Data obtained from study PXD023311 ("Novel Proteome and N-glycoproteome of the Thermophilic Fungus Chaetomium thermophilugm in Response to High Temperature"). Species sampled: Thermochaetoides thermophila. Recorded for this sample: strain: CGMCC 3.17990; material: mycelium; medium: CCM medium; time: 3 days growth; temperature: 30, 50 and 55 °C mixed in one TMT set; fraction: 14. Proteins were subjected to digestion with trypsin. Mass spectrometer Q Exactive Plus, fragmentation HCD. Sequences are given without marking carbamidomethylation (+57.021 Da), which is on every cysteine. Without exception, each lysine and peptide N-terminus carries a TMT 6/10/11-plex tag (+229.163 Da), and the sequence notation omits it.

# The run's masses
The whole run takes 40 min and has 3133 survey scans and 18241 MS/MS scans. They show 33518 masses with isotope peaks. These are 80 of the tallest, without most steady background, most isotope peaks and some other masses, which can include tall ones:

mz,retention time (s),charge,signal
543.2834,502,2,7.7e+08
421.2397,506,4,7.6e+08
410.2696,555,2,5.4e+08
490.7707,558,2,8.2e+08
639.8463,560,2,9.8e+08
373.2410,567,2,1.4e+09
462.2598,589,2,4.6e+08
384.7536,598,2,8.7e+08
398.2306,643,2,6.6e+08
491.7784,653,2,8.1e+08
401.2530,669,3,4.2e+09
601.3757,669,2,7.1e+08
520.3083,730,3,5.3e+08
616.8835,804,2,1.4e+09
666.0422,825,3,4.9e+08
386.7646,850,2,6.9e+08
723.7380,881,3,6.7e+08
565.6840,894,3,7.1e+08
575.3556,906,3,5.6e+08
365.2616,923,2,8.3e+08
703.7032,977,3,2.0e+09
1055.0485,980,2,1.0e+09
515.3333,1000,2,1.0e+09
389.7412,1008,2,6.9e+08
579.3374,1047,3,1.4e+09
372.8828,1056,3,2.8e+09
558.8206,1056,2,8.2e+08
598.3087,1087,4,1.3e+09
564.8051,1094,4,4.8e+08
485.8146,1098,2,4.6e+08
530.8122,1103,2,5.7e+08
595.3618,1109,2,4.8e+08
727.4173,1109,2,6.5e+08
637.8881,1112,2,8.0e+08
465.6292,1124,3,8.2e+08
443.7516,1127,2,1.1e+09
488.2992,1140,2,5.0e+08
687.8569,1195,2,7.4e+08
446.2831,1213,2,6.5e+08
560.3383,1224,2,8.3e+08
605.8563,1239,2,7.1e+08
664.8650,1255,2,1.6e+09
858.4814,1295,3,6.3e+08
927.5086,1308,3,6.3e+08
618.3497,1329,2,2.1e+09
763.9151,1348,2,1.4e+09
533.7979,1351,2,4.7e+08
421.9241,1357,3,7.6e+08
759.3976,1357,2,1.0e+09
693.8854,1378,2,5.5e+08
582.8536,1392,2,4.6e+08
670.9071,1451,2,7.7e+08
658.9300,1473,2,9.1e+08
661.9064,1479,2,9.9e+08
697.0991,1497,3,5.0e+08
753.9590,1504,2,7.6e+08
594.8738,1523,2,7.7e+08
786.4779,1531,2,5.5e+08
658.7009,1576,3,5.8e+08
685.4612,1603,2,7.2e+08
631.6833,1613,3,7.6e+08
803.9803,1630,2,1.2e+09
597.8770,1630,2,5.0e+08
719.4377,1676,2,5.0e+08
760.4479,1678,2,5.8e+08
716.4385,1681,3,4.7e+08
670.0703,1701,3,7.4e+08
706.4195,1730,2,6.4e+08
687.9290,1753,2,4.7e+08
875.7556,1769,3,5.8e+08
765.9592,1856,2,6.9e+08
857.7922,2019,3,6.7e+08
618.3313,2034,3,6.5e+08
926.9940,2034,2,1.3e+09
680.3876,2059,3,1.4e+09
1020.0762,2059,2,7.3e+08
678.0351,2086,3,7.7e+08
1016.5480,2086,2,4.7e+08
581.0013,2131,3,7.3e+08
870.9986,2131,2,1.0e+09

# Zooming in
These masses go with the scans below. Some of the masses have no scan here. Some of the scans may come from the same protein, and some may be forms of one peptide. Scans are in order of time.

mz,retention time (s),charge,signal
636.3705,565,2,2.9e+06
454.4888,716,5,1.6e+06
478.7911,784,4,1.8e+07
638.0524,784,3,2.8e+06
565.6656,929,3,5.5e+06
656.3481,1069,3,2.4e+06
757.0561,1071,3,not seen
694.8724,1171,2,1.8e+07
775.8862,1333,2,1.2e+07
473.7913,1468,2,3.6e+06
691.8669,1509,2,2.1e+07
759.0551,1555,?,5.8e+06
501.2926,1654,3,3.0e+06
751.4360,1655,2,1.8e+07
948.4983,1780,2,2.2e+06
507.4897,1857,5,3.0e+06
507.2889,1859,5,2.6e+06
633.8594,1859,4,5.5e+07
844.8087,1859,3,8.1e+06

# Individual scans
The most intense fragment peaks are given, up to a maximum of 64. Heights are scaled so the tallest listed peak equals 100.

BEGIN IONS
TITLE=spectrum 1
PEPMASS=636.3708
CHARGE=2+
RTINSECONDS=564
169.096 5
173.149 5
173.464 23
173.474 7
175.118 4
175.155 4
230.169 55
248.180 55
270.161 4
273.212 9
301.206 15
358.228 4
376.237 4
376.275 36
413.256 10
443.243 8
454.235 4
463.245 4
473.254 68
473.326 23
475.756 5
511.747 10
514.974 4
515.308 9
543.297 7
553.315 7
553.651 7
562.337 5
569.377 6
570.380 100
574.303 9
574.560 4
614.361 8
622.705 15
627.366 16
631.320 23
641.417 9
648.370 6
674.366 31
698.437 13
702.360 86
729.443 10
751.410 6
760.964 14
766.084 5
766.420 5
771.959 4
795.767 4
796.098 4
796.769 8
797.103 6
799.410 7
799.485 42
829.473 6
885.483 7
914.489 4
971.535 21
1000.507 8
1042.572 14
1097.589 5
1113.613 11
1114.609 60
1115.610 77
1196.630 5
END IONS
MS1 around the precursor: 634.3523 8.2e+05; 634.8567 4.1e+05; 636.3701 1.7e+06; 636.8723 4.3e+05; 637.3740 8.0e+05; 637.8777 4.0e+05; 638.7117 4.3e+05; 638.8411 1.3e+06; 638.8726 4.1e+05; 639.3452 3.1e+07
Matched peaks: 376.275 y1 +K; 473.326 y2 +P; 570.380 y3 +P; 641.417 y4 +A; 698.437 y5 +G; 799.485 y6 +T; 971.535 y8 +GD; 301.206 b1 +A; 358.228 b2 +G; 473.254 b3 +D; 574.303 b4 +T; 631.320 b5 +G; 702.360 b6 +A; 799.410 b7 +P; 273.212 a1; 674.366 a6; 627.366 precursor-H2O++; 169.096 int. AP; 230.169 cleaved tag
Proposed peptide: AGDTGAPPK
Match probability: 0.99
Runners-up: none found
From: ATPase inhibitor, mitochondrial (CTHT_0054400, G0SBQ4, Chaetomium thermophilum)

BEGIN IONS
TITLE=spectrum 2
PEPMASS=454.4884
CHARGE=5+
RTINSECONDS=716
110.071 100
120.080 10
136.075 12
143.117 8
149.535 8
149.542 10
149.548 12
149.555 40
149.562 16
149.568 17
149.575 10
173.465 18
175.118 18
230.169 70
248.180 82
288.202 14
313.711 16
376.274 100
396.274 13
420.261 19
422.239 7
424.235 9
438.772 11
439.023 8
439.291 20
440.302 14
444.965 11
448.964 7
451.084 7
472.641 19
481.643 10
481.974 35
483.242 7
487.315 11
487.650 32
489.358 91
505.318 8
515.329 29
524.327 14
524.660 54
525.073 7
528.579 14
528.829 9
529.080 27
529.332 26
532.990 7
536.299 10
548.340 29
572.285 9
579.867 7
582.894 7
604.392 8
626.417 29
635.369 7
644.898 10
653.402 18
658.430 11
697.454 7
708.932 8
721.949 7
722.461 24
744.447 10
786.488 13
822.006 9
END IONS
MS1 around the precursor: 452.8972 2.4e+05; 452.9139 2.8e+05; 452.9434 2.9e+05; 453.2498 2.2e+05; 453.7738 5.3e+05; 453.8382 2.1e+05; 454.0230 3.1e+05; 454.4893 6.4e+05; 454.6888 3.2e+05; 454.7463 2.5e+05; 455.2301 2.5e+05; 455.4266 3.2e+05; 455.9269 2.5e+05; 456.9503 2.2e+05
Matched peaks: 376.274 y1 +K; 489.358 y2 +L; 626.417 y3 +H; 313.711 y3++; 697.454 y4 +A; 396.274 b4+++; 658.430 b5++ +E; 439.291 b5+++; 722.461 b6++ +Q; 481.974 b6+++; 786.488 b7++ +Q; 524.660 b7+++; 822.006 b8++ +A; 548.340 b8+++; 451.084 precursor-NH3^5; 110.071 immonium H; 230.169 cleaved tag
Proposed peptide: KKLEEQQAHLK
Match probability: 0.98
Runners-up: none found
From: ATPase inhibitor, mitochondrial (CTHT_0054400, G0SBQ4, Chaetomium thermophilum)

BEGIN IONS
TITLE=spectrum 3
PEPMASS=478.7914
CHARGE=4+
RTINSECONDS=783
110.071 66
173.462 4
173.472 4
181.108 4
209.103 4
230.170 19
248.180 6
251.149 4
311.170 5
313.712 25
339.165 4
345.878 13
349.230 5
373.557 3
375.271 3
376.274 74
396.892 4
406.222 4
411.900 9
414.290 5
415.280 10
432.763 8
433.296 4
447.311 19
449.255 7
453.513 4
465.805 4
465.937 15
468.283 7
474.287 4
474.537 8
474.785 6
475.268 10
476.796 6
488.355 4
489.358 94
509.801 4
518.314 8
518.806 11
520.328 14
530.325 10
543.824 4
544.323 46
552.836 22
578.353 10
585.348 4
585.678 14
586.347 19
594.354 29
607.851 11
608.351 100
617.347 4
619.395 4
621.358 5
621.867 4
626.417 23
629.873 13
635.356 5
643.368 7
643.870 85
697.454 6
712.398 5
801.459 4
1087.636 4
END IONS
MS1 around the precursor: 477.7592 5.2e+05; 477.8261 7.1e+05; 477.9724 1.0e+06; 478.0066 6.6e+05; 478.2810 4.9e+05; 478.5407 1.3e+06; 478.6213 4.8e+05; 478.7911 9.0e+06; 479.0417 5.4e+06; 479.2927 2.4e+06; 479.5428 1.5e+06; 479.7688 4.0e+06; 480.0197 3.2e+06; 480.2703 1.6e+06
Against scan 2, this peptide measures about 356.27 Da lighter. Recurring here: scan 2's y1, y2, y3, y3++ and y4. Shifted by that mass, divided by the ion's charge: scan 2's b6++ to 544.323 (b5++ here), b7++ to 608.351 (b6++ here), b8++ to 643.870 (b7++ here).
Matched peaks: 376.274 y1 +K; 489.358 y2 +L; 626.417 y3 +H; 313.712 y3++; 697.454 y4 +A; 349.230 y4++; 415.280 b3++ +KLE; 1087.636 b5 +EQ[Deamidated]; 544.323 b5++; 608.351 b6++ +Q; 643.870 b7++ +A; 712.398 b8++ +H; 475.268 b8+++; 635.356 b7-NH3++; 474.287 precursor-H2O++++; 474.537 precursor-NH3++++; 181.108 int. AH-CO; 209.103 int. AH; 251.149 int. HL; 110.071 immonium H; 230.170 cleaved tag; 474.785 precursor-NH3++++ isotope
Proposed peptide: KLEEQ[Deamidated]QAHLK
Match probability: 0.95
Runners-up: none found
From: ATPase inhibitor, mitochondrial (CTHT_0054400, G0SBQ4, Chaetomium thermophilum)

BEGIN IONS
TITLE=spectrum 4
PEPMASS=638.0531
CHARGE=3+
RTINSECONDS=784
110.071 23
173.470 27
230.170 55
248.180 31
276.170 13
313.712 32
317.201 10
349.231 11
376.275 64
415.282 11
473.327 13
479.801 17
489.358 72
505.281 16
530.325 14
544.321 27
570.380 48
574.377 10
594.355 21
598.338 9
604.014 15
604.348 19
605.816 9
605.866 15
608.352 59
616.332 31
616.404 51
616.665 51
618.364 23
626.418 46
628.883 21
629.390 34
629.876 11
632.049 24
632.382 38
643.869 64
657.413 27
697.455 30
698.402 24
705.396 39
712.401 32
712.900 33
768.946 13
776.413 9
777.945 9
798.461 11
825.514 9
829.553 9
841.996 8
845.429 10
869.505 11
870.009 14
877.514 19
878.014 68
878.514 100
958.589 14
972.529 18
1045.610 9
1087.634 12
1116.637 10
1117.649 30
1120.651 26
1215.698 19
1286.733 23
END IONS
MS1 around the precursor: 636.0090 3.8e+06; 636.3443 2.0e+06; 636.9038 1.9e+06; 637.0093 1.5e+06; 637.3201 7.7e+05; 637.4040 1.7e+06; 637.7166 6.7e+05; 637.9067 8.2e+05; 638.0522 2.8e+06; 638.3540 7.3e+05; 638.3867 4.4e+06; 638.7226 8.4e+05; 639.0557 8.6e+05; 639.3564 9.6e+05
The same neutral mass as scan 3, in a different charge state and at about the same time. Shared peaks include that scan's b7++, b8++, y1, y2, y3, y3++, y4 and y4++.
Matched peaks: 376.275 y1 +K; 489.358 y2 +L; 626.418 y3 +H; 313.712 y3++; 697.455 y4 +A; 349.231 y4++; 825.514 y5 +Q; 829.553 b3 +KLE; 415.282 b3++; 958.589 b4 +E; 479.801 b4++; 1087.634 b5 +Q[Deamidated]; 544.321 b5++; 1215.698 b6 +Q; 608.352 b6++; 1286.733 b7 +A; 643.869 b7++; 712.401 b8++ +H; 768.946 b9++ +L; 632.049 precursor-H2O+++; 632.382 precursor-NH3+++; 110.071 immonium H; 230.170 cleaved tag; 712.900 b8++ isotope
Proposed peptide: KLEEQ[Deamidated]QAHLK
Match probability: 0.99
Runners-up: none found
From: ATPase inhibitor, mitochondrial (CTHT_0054400, G0SBQ4, Chaetomium thermophilum)

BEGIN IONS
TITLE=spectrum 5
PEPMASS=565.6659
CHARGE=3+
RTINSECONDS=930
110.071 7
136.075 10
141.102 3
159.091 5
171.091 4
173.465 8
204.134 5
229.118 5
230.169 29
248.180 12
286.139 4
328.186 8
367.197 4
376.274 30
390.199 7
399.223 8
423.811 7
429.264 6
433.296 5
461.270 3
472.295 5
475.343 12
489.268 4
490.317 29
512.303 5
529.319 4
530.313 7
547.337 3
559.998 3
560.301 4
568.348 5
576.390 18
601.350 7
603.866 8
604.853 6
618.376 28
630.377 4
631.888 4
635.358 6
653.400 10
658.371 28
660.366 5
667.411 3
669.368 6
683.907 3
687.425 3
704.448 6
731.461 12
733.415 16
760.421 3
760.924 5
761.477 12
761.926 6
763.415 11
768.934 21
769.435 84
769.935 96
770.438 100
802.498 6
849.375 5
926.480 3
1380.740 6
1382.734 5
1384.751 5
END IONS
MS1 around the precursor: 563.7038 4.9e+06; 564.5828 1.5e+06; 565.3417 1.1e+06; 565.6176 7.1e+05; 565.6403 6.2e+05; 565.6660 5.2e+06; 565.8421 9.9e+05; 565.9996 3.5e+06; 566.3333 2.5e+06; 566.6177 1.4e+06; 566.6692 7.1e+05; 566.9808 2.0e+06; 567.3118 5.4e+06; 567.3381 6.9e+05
Matched peaks: 376.274 y1 +K; 423.811 y3++ +LK; 568.348 y5++ +CE; 603.866 y6++ +A; 653.400 y7++ +V; 390.199 b1 +C; 489.268 b2 +V; 560.301 b3 +A; 849.375 b5 +CE; 660.366 b7++ +LK; 461.270 a2; 230.169 cleaved tag
Proposed peptide: CVACELKK
Match probability: 0.90
Runners-up: none found
From: Lon protease homolog, mitochondrial (PIM1, G0S8D7, Chaetomium thermophilum)

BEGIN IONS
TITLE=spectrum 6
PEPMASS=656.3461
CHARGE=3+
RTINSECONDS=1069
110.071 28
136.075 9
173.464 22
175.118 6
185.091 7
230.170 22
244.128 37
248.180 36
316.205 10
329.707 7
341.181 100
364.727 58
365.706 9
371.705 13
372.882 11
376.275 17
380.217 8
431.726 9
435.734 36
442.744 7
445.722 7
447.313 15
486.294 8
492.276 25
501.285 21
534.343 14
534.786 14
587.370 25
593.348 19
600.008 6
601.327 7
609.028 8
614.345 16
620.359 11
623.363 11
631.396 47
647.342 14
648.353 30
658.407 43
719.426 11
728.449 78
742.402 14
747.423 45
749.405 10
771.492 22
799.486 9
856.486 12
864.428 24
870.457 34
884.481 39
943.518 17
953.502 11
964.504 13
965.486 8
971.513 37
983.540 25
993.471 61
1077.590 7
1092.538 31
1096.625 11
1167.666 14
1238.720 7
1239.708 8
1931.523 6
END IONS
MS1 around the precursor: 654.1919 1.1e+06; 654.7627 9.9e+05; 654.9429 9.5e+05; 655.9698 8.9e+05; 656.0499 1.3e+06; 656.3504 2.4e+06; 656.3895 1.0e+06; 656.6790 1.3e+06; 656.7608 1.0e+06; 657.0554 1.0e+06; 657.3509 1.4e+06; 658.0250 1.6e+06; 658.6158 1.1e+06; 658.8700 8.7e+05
Matched peaks: 175.118 y1 +R; 964.504 y9; 1077.590 y10 +L; 593.348 b3 +TYV; 365.706 b4++ +H; 445.722 b5++ +C; 110.071 immonium H; 136.075 immonium Y; 230.170 cleaved tag
Proposed peptide: TYVHCLNSTLTATTR
Match probability: 0.90
Runners-up: none found
From: serine--tRNA ligase (CTHT_0028030, G0S7G2, Chaetomium thermophilum)
Looks chimeric with: QQQQQLLAAPPGTK/3 at m/z 656.05, with 376.275 y1; 534.343 y3; 614.345 b3; 631.396 y4; 728.449 y5; 742.402 b4; 799.486 y6; 870.457 b5; 983.540 b6; 1096.625 b7; 1167.666 b8

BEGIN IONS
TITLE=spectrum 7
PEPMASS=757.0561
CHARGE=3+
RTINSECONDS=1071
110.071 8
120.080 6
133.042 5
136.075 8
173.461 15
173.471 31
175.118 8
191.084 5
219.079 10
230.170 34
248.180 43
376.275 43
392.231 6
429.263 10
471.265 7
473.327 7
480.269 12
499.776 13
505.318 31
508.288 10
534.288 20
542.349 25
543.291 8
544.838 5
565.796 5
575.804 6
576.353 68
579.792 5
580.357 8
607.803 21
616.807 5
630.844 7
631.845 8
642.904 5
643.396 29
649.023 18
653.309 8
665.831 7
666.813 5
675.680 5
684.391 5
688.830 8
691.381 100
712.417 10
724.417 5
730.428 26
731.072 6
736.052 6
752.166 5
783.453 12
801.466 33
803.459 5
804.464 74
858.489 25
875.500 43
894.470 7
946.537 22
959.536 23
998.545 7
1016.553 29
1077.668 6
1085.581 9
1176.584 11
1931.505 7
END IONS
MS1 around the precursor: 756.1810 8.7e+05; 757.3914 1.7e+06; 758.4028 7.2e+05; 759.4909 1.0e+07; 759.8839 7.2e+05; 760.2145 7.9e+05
Matched peaks: 376.275 y1 +K; 505.318 y2 +E; 576.353 y3 +A; 691.381 y4 +D; 804.464 y5 +L; 875.500 y6 +A; 946.537 y7 +A; 429.263 b2 +QA; 542.349 b3 +I; 643.396 b4 +T; 730.428 b5 +S; 801.466 b6 +A; 858.489 b7 +G; 959.536 b8 +T; 1016.553 b9 +G; 1176.584 b10 +C; 712.417 b5-H2O; 783.453 b6-H2O; 998.545 b9-H2O; 191.084 int. M[Oxidation]A-CO; 219.079 int. M[Oxidation]A; 133.042 immonium C(cam); 230.170 cleaved tag
Proposed peptide: QAITSAGTGCM[Oxidation]AALDAEK
Match probability: 0.99
Runners-up: none found
From: thioredoxin-disulfide reductase (NADPH) (CTHT_0059240, G0SD78, Chaetomium thermophilum)

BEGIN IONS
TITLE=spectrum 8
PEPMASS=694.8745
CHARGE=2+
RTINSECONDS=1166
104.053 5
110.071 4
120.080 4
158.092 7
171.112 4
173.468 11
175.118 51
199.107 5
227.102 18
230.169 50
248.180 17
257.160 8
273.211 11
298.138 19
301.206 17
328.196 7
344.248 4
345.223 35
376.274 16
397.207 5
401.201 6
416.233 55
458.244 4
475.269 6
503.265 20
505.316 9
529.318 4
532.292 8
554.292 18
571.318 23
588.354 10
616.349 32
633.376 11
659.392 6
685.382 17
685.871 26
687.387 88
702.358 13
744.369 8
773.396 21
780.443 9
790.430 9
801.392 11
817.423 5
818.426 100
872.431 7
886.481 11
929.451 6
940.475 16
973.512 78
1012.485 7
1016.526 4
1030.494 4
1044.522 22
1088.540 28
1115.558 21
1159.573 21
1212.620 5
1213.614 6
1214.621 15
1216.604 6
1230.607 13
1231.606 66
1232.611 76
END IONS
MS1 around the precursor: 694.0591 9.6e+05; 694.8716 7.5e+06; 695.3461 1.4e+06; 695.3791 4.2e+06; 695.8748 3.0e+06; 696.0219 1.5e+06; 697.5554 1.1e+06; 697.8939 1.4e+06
Matched peaks: 175.118 y1 +R; 345.223 y3 +AV; 571.318 y5 +PE; 702.358 y6 +M; 773.396 y7 +A; 886.481 y8 +L; 973.512 y9 +S; 1088.540 y10 +D; 301.206 b1 +A; 416.233 b2 +D; 503.265 b3 +S; 616.349 b4 +L; 687.387 b5 +A; 818.426 b6 +M; 1044.522 b8 +PE; 1115.558 b9 +A; 1214.621 b10 +V; 158.092 y1-NH3; 257.160 y2-NH3; 328.196 y3-NH3; 554.292 y5-NH3; 273.211 a1; 475.269 a3; 588.354 a4; 659.392 a5; 790.430 a6; 1016.526 a8; 685.871 precursor-H2O++; 171.112 int. AV; 199.107 int. PE-CO; 227.102 int. PE; 298.138 int. PEA; 397.207 int. PEAV; 104.053 immonium M; 230.169 cleaved tag
Proposed peptide: ADSLAMPEAVR
Match probability: 0.99
Runners-up: none found
From: Lon protease homolog, mitochondrial (PIM1, G0S8D7, Chaetomium thermophilum)

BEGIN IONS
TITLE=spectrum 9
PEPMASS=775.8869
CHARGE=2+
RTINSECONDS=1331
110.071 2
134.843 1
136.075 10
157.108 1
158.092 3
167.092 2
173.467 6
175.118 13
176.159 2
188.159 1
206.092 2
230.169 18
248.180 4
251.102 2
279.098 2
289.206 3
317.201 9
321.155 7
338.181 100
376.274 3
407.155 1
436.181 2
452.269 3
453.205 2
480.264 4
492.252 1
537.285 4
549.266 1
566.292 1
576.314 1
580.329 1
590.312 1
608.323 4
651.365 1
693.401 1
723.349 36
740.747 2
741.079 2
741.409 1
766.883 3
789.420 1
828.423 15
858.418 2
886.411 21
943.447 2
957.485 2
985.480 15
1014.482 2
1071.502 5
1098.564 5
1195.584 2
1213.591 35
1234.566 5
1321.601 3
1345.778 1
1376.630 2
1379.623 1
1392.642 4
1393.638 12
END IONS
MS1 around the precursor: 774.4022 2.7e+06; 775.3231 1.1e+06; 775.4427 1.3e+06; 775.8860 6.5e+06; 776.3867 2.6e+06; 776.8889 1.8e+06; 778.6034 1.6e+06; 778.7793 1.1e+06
Matched peaks: 175.118 y1 +R; 338.181 y2 +Y; 453.205 y3 +D; 566.292 y4 +I; 828.423 y6 +YV; 943.447 y7 +D; 1014.482 y8 +A; 1071.502 y9 +G; 1234.566 y10 +Y; 317.201 b1 +S; 480.264 b2 +Y; 537.285 b3 +G; 608.323 b4 +A; 723.349 b5 +D; 886.411 b6 +Y; 985.480 b7 +V; 1098.564 b8 +I; 1213.591 b9 +D; 157.108 y1-H2O; 158.092 y1-NH3; 321.155 y2-NH3; 436.181 y3-NH3; 549.266 y4-NH3; 590.312 b4-H2O; 1195.584 b9-H2O; 289.206 a1; 452.269 a2; 580.329 a4; 858.418 a6; 957.485 a7; 766.883 precursor-H2O++; 251.102 int. DY-CO; 279.098 int. DY; 407.155 int. YGAD; 136.075 immonium Y; 230.169 cleaved tag
Proposed peptide: SYGADYVIDYR
Match probability: 0.99
Runners-up: none found
From: thioredoxin-disulfide reductase (NADPH) (CTHT_0059240, G0SD78, Chaetomium thermophilum)

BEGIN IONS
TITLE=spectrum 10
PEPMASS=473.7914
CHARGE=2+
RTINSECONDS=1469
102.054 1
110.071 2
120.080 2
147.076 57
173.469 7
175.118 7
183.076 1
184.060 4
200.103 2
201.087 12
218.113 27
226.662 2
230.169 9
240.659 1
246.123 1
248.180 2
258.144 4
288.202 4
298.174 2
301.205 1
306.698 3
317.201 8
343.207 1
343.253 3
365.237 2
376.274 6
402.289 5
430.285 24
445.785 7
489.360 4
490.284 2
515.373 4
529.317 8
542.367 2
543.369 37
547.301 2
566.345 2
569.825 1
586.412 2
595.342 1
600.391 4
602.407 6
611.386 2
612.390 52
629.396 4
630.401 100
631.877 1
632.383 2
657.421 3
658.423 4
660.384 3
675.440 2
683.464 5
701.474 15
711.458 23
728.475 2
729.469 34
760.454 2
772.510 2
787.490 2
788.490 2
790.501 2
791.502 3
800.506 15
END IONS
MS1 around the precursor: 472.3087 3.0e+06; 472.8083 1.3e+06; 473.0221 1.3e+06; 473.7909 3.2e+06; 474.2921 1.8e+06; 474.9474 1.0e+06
Matched peaks: 147.076 y1 +Q; 218.113 y2 +A; 317.201 b1 +S; 430.285 b2 +L; 543.369 b3 +L; 630.401 b4 +S; 729.469 b5 +V; 800.506 b6 +A; 200.103 y2-H2O; 201.087 y2-NH3; 612.390 b4-H2O; 711.458 b5-H2O; 402.289 a2; 515.373 a3; 602.407 a4; 701.474 a5; 772.510 a6; 258.144 int. SVA; 230.169 cleaved tag
Proposed peptide: SLLSVAQ
Match probability: 0.99
Runners-up: none found
From: methionyl-tRNA formyltransferase (CTHT_0063170, G0SEB6, Chaetomium thermophilum)

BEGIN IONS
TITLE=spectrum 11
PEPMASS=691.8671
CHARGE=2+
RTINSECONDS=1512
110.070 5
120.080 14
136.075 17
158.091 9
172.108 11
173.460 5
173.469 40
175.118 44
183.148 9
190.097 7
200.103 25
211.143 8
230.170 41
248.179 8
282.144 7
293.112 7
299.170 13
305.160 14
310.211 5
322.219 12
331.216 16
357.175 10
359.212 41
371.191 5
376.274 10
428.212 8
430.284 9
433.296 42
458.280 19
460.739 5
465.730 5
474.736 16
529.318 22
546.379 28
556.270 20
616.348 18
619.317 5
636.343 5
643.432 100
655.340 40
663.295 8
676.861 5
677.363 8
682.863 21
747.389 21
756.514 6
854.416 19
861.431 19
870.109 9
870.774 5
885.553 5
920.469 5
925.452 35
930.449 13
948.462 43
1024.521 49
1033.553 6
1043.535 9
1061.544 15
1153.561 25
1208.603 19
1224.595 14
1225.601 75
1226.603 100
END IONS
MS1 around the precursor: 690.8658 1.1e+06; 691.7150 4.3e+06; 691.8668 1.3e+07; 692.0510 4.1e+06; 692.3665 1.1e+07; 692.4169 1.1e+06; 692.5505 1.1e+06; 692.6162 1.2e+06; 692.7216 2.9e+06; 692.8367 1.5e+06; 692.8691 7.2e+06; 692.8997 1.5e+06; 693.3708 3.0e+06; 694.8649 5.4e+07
Matched peaks: 175.118 y1 +R; 636.343 y5; 854.416 y7 +SM; 925.452 y8 +A; 1024.521 y9 +V; 359.212 b1 +E; 458.280 b2 +V; 529.318 b3 +A; 616.348 b4 +S; 747.389 b5 +M; 861.431 b6 +N; 948.462 b7 +S; 1061.544 b8 +L; 1208.603 b9 +F; 158.091 y1-NH3; 305.160 y2-NH3; 619.317 y5-NH3; 930.449 b7-H2O; 1043.535 b8-H2O; 331.216 a1; 430.284 a2; 920.469 a7; 1033.553 a8; 682.863 precursor-H2O++; 120.080 immonium F; 230.170 cleaved tag
Proposed peptide: EVASMNSLFR
Match probability: 0.99
Runners-up: none found
From: Lon protease homolog, mitochondrial (PIM1, G0S8D7, Chaetomium thermophilum)

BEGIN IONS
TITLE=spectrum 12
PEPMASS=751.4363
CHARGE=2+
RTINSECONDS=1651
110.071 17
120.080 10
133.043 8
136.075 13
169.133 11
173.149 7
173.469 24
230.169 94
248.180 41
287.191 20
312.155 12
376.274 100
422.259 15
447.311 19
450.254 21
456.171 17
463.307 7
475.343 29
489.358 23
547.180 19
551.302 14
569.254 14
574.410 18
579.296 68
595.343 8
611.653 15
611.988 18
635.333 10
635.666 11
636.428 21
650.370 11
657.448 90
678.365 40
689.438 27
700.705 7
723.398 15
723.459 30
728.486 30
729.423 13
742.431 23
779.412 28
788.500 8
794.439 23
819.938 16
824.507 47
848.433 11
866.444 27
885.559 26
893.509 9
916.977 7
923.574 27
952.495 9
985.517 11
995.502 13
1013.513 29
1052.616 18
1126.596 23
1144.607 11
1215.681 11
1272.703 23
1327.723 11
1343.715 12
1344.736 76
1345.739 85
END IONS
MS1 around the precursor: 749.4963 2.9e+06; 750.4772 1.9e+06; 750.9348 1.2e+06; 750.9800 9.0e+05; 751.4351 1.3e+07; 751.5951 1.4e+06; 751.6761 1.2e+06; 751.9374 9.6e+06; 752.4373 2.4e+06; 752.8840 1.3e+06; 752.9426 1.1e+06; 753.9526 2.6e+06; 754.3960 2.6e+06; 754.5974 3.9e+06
Matched peaks: 376.274 y1 +K; 489.358 y2 +L; 636.428 y3 +F; 723.459 y4 +S; 824.507 y5 +T; 923.574 y6 +V; 1052.616 y7 +E; 1215.681 y8 +Y; 287.191 b1 +G; 450.254 b2 +Y; 579.296 b3 +E; 678.365 b4 +V; 779.412 b5 +T; 866.444 b6 +S; 1013.513 b7 +F; 1126.596 b8 +L; 848.433 b6-H2O; 995.502 b7-H2O; 422.259 a2; 551.302 a3; 650.370 a4; 985.517 a7; 742.431 precursor-H2O++; 120.080 immonium F; 136.075 immonium Y; 230.169 cleaved tag
Proposed peptide: GYEVTSFLK
Match probability: 0.99
Runners-up: none found
From: Lon protease homolog, mitochondrial (PIM1, G0S8D7, Chaetomium thermophilum)

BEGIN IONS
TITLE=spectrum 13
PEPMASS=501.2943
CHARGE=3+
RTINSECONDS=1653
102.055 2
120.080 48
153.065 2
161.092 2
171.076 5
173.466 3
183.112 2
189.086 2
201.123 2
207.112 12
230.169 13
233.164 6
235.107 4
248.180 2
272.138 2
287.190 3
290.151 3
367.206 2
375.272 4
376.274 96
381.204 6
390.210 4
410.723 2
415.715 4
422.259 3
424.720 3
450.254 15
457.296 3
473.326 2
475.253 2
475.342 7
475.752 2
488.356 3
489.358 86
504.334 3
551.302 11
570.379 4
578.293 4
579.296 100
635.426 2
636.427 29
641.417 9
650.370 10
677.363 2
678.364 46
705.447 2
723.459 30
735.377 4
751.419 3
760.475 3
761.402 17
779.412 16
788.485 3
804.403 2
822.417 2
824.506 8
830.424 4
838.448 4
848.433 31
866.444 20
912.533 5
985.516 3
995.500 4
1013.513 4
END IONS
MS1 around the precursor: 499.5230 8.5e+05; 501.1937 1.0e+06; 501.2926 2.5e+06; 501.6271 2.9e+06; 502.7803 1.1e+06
Same neutral mass as scan 12, at another charge and at about the same time. Recurring here: that scan's b5, b6, b7, y1, y2, y3, y4 and y5.
Matched peaks: 376.274 y1 +K; 489.358 y2 +L; 636.427 y3 +F; 723.459 y4 +S; 824.506 y5 +T; 287.190 b1 +G; 450.254 b2 +Y; 579.296 b3 +E; 678.364 b4 +V; 779.412 b5 +T; 866.444 b6 +S; 1013.513 b7 +F; 705.447 y4-H2O; 761.402 b5-H2O; 848.433 b6-H2O; 995.500 b7-H2O; 422.259 a2; 551.302 a3; 650.370 a4; 751.419 a5; 838.448 a6; 985.516 a7; 161.092 int. TS-CO; 171.076 int. TS-H2O; 183.112 int. VT-H2O; 189.086 int. TS; 201.123 int. VT; 207.112 int. SF-CO; 235.107 int. SF; 102.055 immonium E; 120.080 immonium F; 230.169 cleaved tag
Proposed peptide: GYEVTSFLK
Match probability: 0.99
Runners-up: none found
From: Lon protease homolog, mitochondrial (PIM1, G0S8D7, Chaetomium thermophilum)

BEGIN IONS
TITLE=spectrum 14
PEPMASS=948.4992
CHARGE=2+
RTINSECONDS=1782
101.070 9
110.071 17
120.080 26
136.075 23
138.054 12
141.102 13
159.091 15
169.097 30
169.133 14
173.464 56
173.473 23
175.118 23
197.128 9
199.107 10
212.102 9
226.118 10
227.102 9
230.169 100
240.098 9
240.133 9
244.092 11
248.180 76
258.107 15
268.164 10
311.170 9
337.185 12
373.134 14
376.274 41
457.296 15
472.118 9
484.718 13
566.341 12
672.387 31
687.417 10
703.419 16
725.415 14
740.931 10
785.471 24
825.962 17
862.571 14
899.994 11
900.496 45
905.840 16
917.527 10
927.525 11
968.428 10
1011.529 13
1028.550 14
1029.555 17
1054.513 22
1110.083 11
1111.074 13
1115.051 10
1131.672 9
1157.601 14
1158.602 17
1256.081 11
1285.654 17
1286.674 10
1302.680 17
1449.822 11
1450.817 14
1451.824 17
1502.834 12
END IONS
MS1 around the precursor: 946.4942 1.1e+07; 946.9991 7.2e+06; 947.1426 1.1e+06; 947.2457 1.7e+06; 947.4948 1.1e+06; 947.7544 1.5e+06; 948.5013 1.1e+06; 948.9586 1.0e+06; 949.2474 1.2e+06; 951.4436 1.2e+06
Matched peaks: nothing assigned
Proposed peptide: unidentified

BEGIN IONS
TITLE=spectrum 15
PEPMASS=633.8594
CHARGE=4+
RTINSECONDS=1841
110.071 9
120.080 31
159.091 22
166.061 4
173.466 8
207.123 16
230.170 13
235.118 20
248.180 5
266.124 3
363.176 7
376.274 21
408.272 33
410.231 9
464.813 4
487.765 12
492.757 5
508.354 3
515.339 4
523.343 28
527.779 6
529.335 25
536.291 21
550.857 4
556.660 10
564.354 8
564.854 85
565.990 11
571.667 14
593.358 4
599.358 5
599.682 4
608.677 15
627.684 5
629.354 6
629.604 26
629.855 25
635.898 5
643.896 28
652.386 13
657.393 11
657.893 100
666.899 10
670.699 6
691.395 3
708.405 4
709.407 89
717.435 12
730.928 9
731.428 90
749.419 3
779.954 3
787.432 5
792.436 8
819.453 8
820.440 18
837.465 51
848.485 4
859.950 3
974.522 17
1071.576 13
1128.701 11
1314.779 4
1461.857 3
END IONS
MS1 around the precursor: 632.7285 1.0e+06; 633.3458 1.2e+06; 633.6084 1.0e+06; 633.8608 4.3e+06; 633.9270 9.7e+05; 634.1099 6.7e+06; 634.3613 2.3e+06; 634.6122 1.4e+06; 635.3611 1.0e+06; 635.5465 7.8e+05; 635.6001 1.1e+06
Matched peaks: 376.274 y1 +K; 523.343 y2 +F; 652.386 y3 +E; 709.407 y4 +G; 837.465 y5 +Q; 974.522 y6 +H; 487.765 y6++; 1071.576 y7 +P; 536.291 y7++; 408.272 b3++ +KLD; 464.813 b4++ +L; 529.335 b5++ +E; 1128.701 b6 +A; 564.854 b6++; 1314.779 b7 +W; 657.893 b7++; 1461.857 b8 +F; 731.428 b8++; 779.954 b9++ +P; 848.485 b10++ +H; 565.990 b10+++; 608.677 b11+++ +Q; 627.684 b12+++ +G; 670.699 b13+++ +E; 691.395 y4-H2O; 819.453 y5-H2O; 820.440 y5-NH3; 410.231 y5-H2O++; 527.779 y7-NH3++; 629.354 precursor-H2O++++; 629.604 precursor-NH3++++; 207.123 int. PH-CO; 235.118 int. PH; 266.124 int. HQ; 363.176 int. PHQ; 110.071 immonium H; 120.080 immonium F; 159.091 immonium W; 230.170 cleaved tag; 629.855 precursor-NH3++++ isotope
Proposed peptide: KLDLEAWFPHQGEFK
Match probability: 0.99
Runners-up: none found
From: serine--tRNA ligase (CTHT_0028030, G0S7G2, Chaetomium thermophilum)

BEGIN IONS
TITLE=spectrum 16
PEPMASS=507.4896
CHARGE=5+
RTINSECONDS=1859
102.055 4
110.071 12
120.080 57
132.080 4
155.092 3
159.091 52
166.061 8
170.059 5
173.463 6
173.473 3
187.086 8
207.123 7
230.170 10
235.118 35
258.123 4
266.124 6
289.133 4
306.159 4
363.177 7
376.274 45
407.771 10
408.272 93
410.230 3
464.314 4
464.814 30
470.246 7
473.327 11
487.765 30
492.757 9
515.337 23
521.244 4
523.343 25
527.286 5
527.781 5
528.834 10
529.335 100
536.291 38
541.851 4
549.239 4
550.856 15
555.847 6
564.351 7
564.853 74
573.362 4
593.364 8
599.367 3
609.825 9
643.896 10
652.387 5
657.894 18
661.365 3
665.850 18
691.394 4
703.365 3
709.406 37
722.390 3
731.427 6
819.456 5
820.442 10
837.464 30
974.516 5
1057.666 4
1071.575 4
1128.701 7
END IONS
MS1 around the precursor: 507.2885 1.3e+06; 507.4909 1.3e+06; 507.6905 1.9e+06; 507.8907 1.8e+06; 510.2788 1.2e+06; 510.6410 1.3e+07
Matched peaks: 376.274 y1 +K; 523.343 y2 +F; 652.387 y3 +E; 709.406 y4 +G; 837.464 y5 +Q; 974.516 y6 +H; 487.765 y6++; 1071.575 y7 +P; 536.291 y7++; 609.825 y8++ +F; 408.272 b3++ +KLD; 464.814 b4++ +L; 1057.666 b5 +E; 529.335 b5++; 1128.701 b6 +A; 564.853 b6++; 657.894 b7++ +W; 731.427 b8++ +F; 691.394 y4-H2O; 819.456 y5-H2O; 820.442 y5-NH3; 410.230 y5-H2O++; 527.286 y7-H2O++; 527.781 y7-NH3++; 555.847 b6-H2O++; 207.123 int. PH-CO; 235.118 int. PH; 258.123 int. AW; 266.124 int. HQ; 363.177 int. PHQ; 549.239 int. PHQGE; 102.055 immonium E; 110.071 immonium H; 120.080 immonium F; 159.091 immonium W; 230.170 cleaved tag
Proposed peptide: KLDLEAWFPHQGEFK at M+1
Match probability: 0.99
Runners-up: none found
From: serine--tRNA ligase (CTHT_0028030, G0S7G2, Chaetomium thermophilum)

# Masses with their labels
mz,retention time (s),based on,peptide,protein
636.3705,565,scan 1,AGDTGAPPK,"ATPase inhibitor, mitochondrial (G0SBQ4)"
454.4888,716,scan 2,KKLEEQQAHLK,"ATPase inhibitor, mitochondrial (G0SBQ4)"
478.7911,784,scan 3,KLEEQ[Deamidated]QAHLK,"ATPase inhibitor, mitochondrial (G0SBQ4)"
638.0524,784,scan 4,KLEEQ[Deamidated]QAHLK,"ATPase inhibitor, mitochondrial (G0SBQ4)"
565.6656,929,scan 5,CVACELKK,PIM1
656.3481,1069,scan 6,TYVHCLNSTLTATTR,serine--tRNA ligase (G0S7G2)
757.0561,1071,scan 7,QAITSAGTGCM[Oxidation]AALDAEK,thioredoxin-disulfide reductase (NADPH) (G0SD78)
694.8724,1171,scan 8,ADSLAMPEAVR,PIM1
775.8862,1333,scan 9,SYGADYVIDYR,thioredoxin-disulfide reductase (NADPH) (G0SD78)
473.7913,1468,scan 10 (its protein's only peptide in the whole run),SLLSVAQ,methionyl-tRNA formyltransferase (G0SEB6) (rests on one peptide)
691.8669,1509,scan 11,EVASMNSLFR,PIM1
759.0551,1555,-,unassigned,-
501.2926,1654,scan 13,GYEVTSFLK,PIM1
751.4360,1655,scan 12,GYEVTSFLK,PIM1
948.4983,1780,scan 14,unassigned,-
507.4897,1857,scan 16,KLDLEAWFPHQGEFK at M+1,serine--tRNA ligase (G0S7G2)
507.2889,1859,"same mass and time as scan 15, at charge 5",KLDLEAWFPHQGEFK,serine--tRNA ligase (G0S7G2)
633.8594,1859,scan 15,KLDLEAWFPHQGEFK,serine--tRNA ligase (G0S7G2)
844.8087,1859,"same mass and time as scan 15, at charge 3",KLDLEAWFPHQGEFK,serine--tRNA ligase (G0S7G2)

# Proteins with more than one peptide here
- Scans 1, 2, 3 and 4: 3 peptides of ATPase inhibitor, mitochondrial (CTHT_0054400, G0SBQ4, Chaetomium thermophilum). These scans cover residues 29-37 and 70-80 of its 98 residues.
- Scans 5, 8, 11, 12 and 13: 4 peptides of Lon protease homolog, mitochondrial (PIM1, G0S8D7, Chaetomium thermophilum). These scans cover residues 338-346, 383-392, 508-518 and 1110-1117 of its 1143 residues.
- Scans 6, 15 and 16: 2 peptides of serine--tRNA ligase (CTHT_0028030, G0S7G2, Chaetomium thermophilum). These scans cover residues 331-345 and 376-390 of its 439 residues.
- Scans 7 and 9: 2 peptides of thioredoxin-disulfide reductase (NADPH) (CTHT_0059240, G0SD78, Chaetomium thermophilum). These scans cover residues 184-194 and 658-675 of its 694 residues.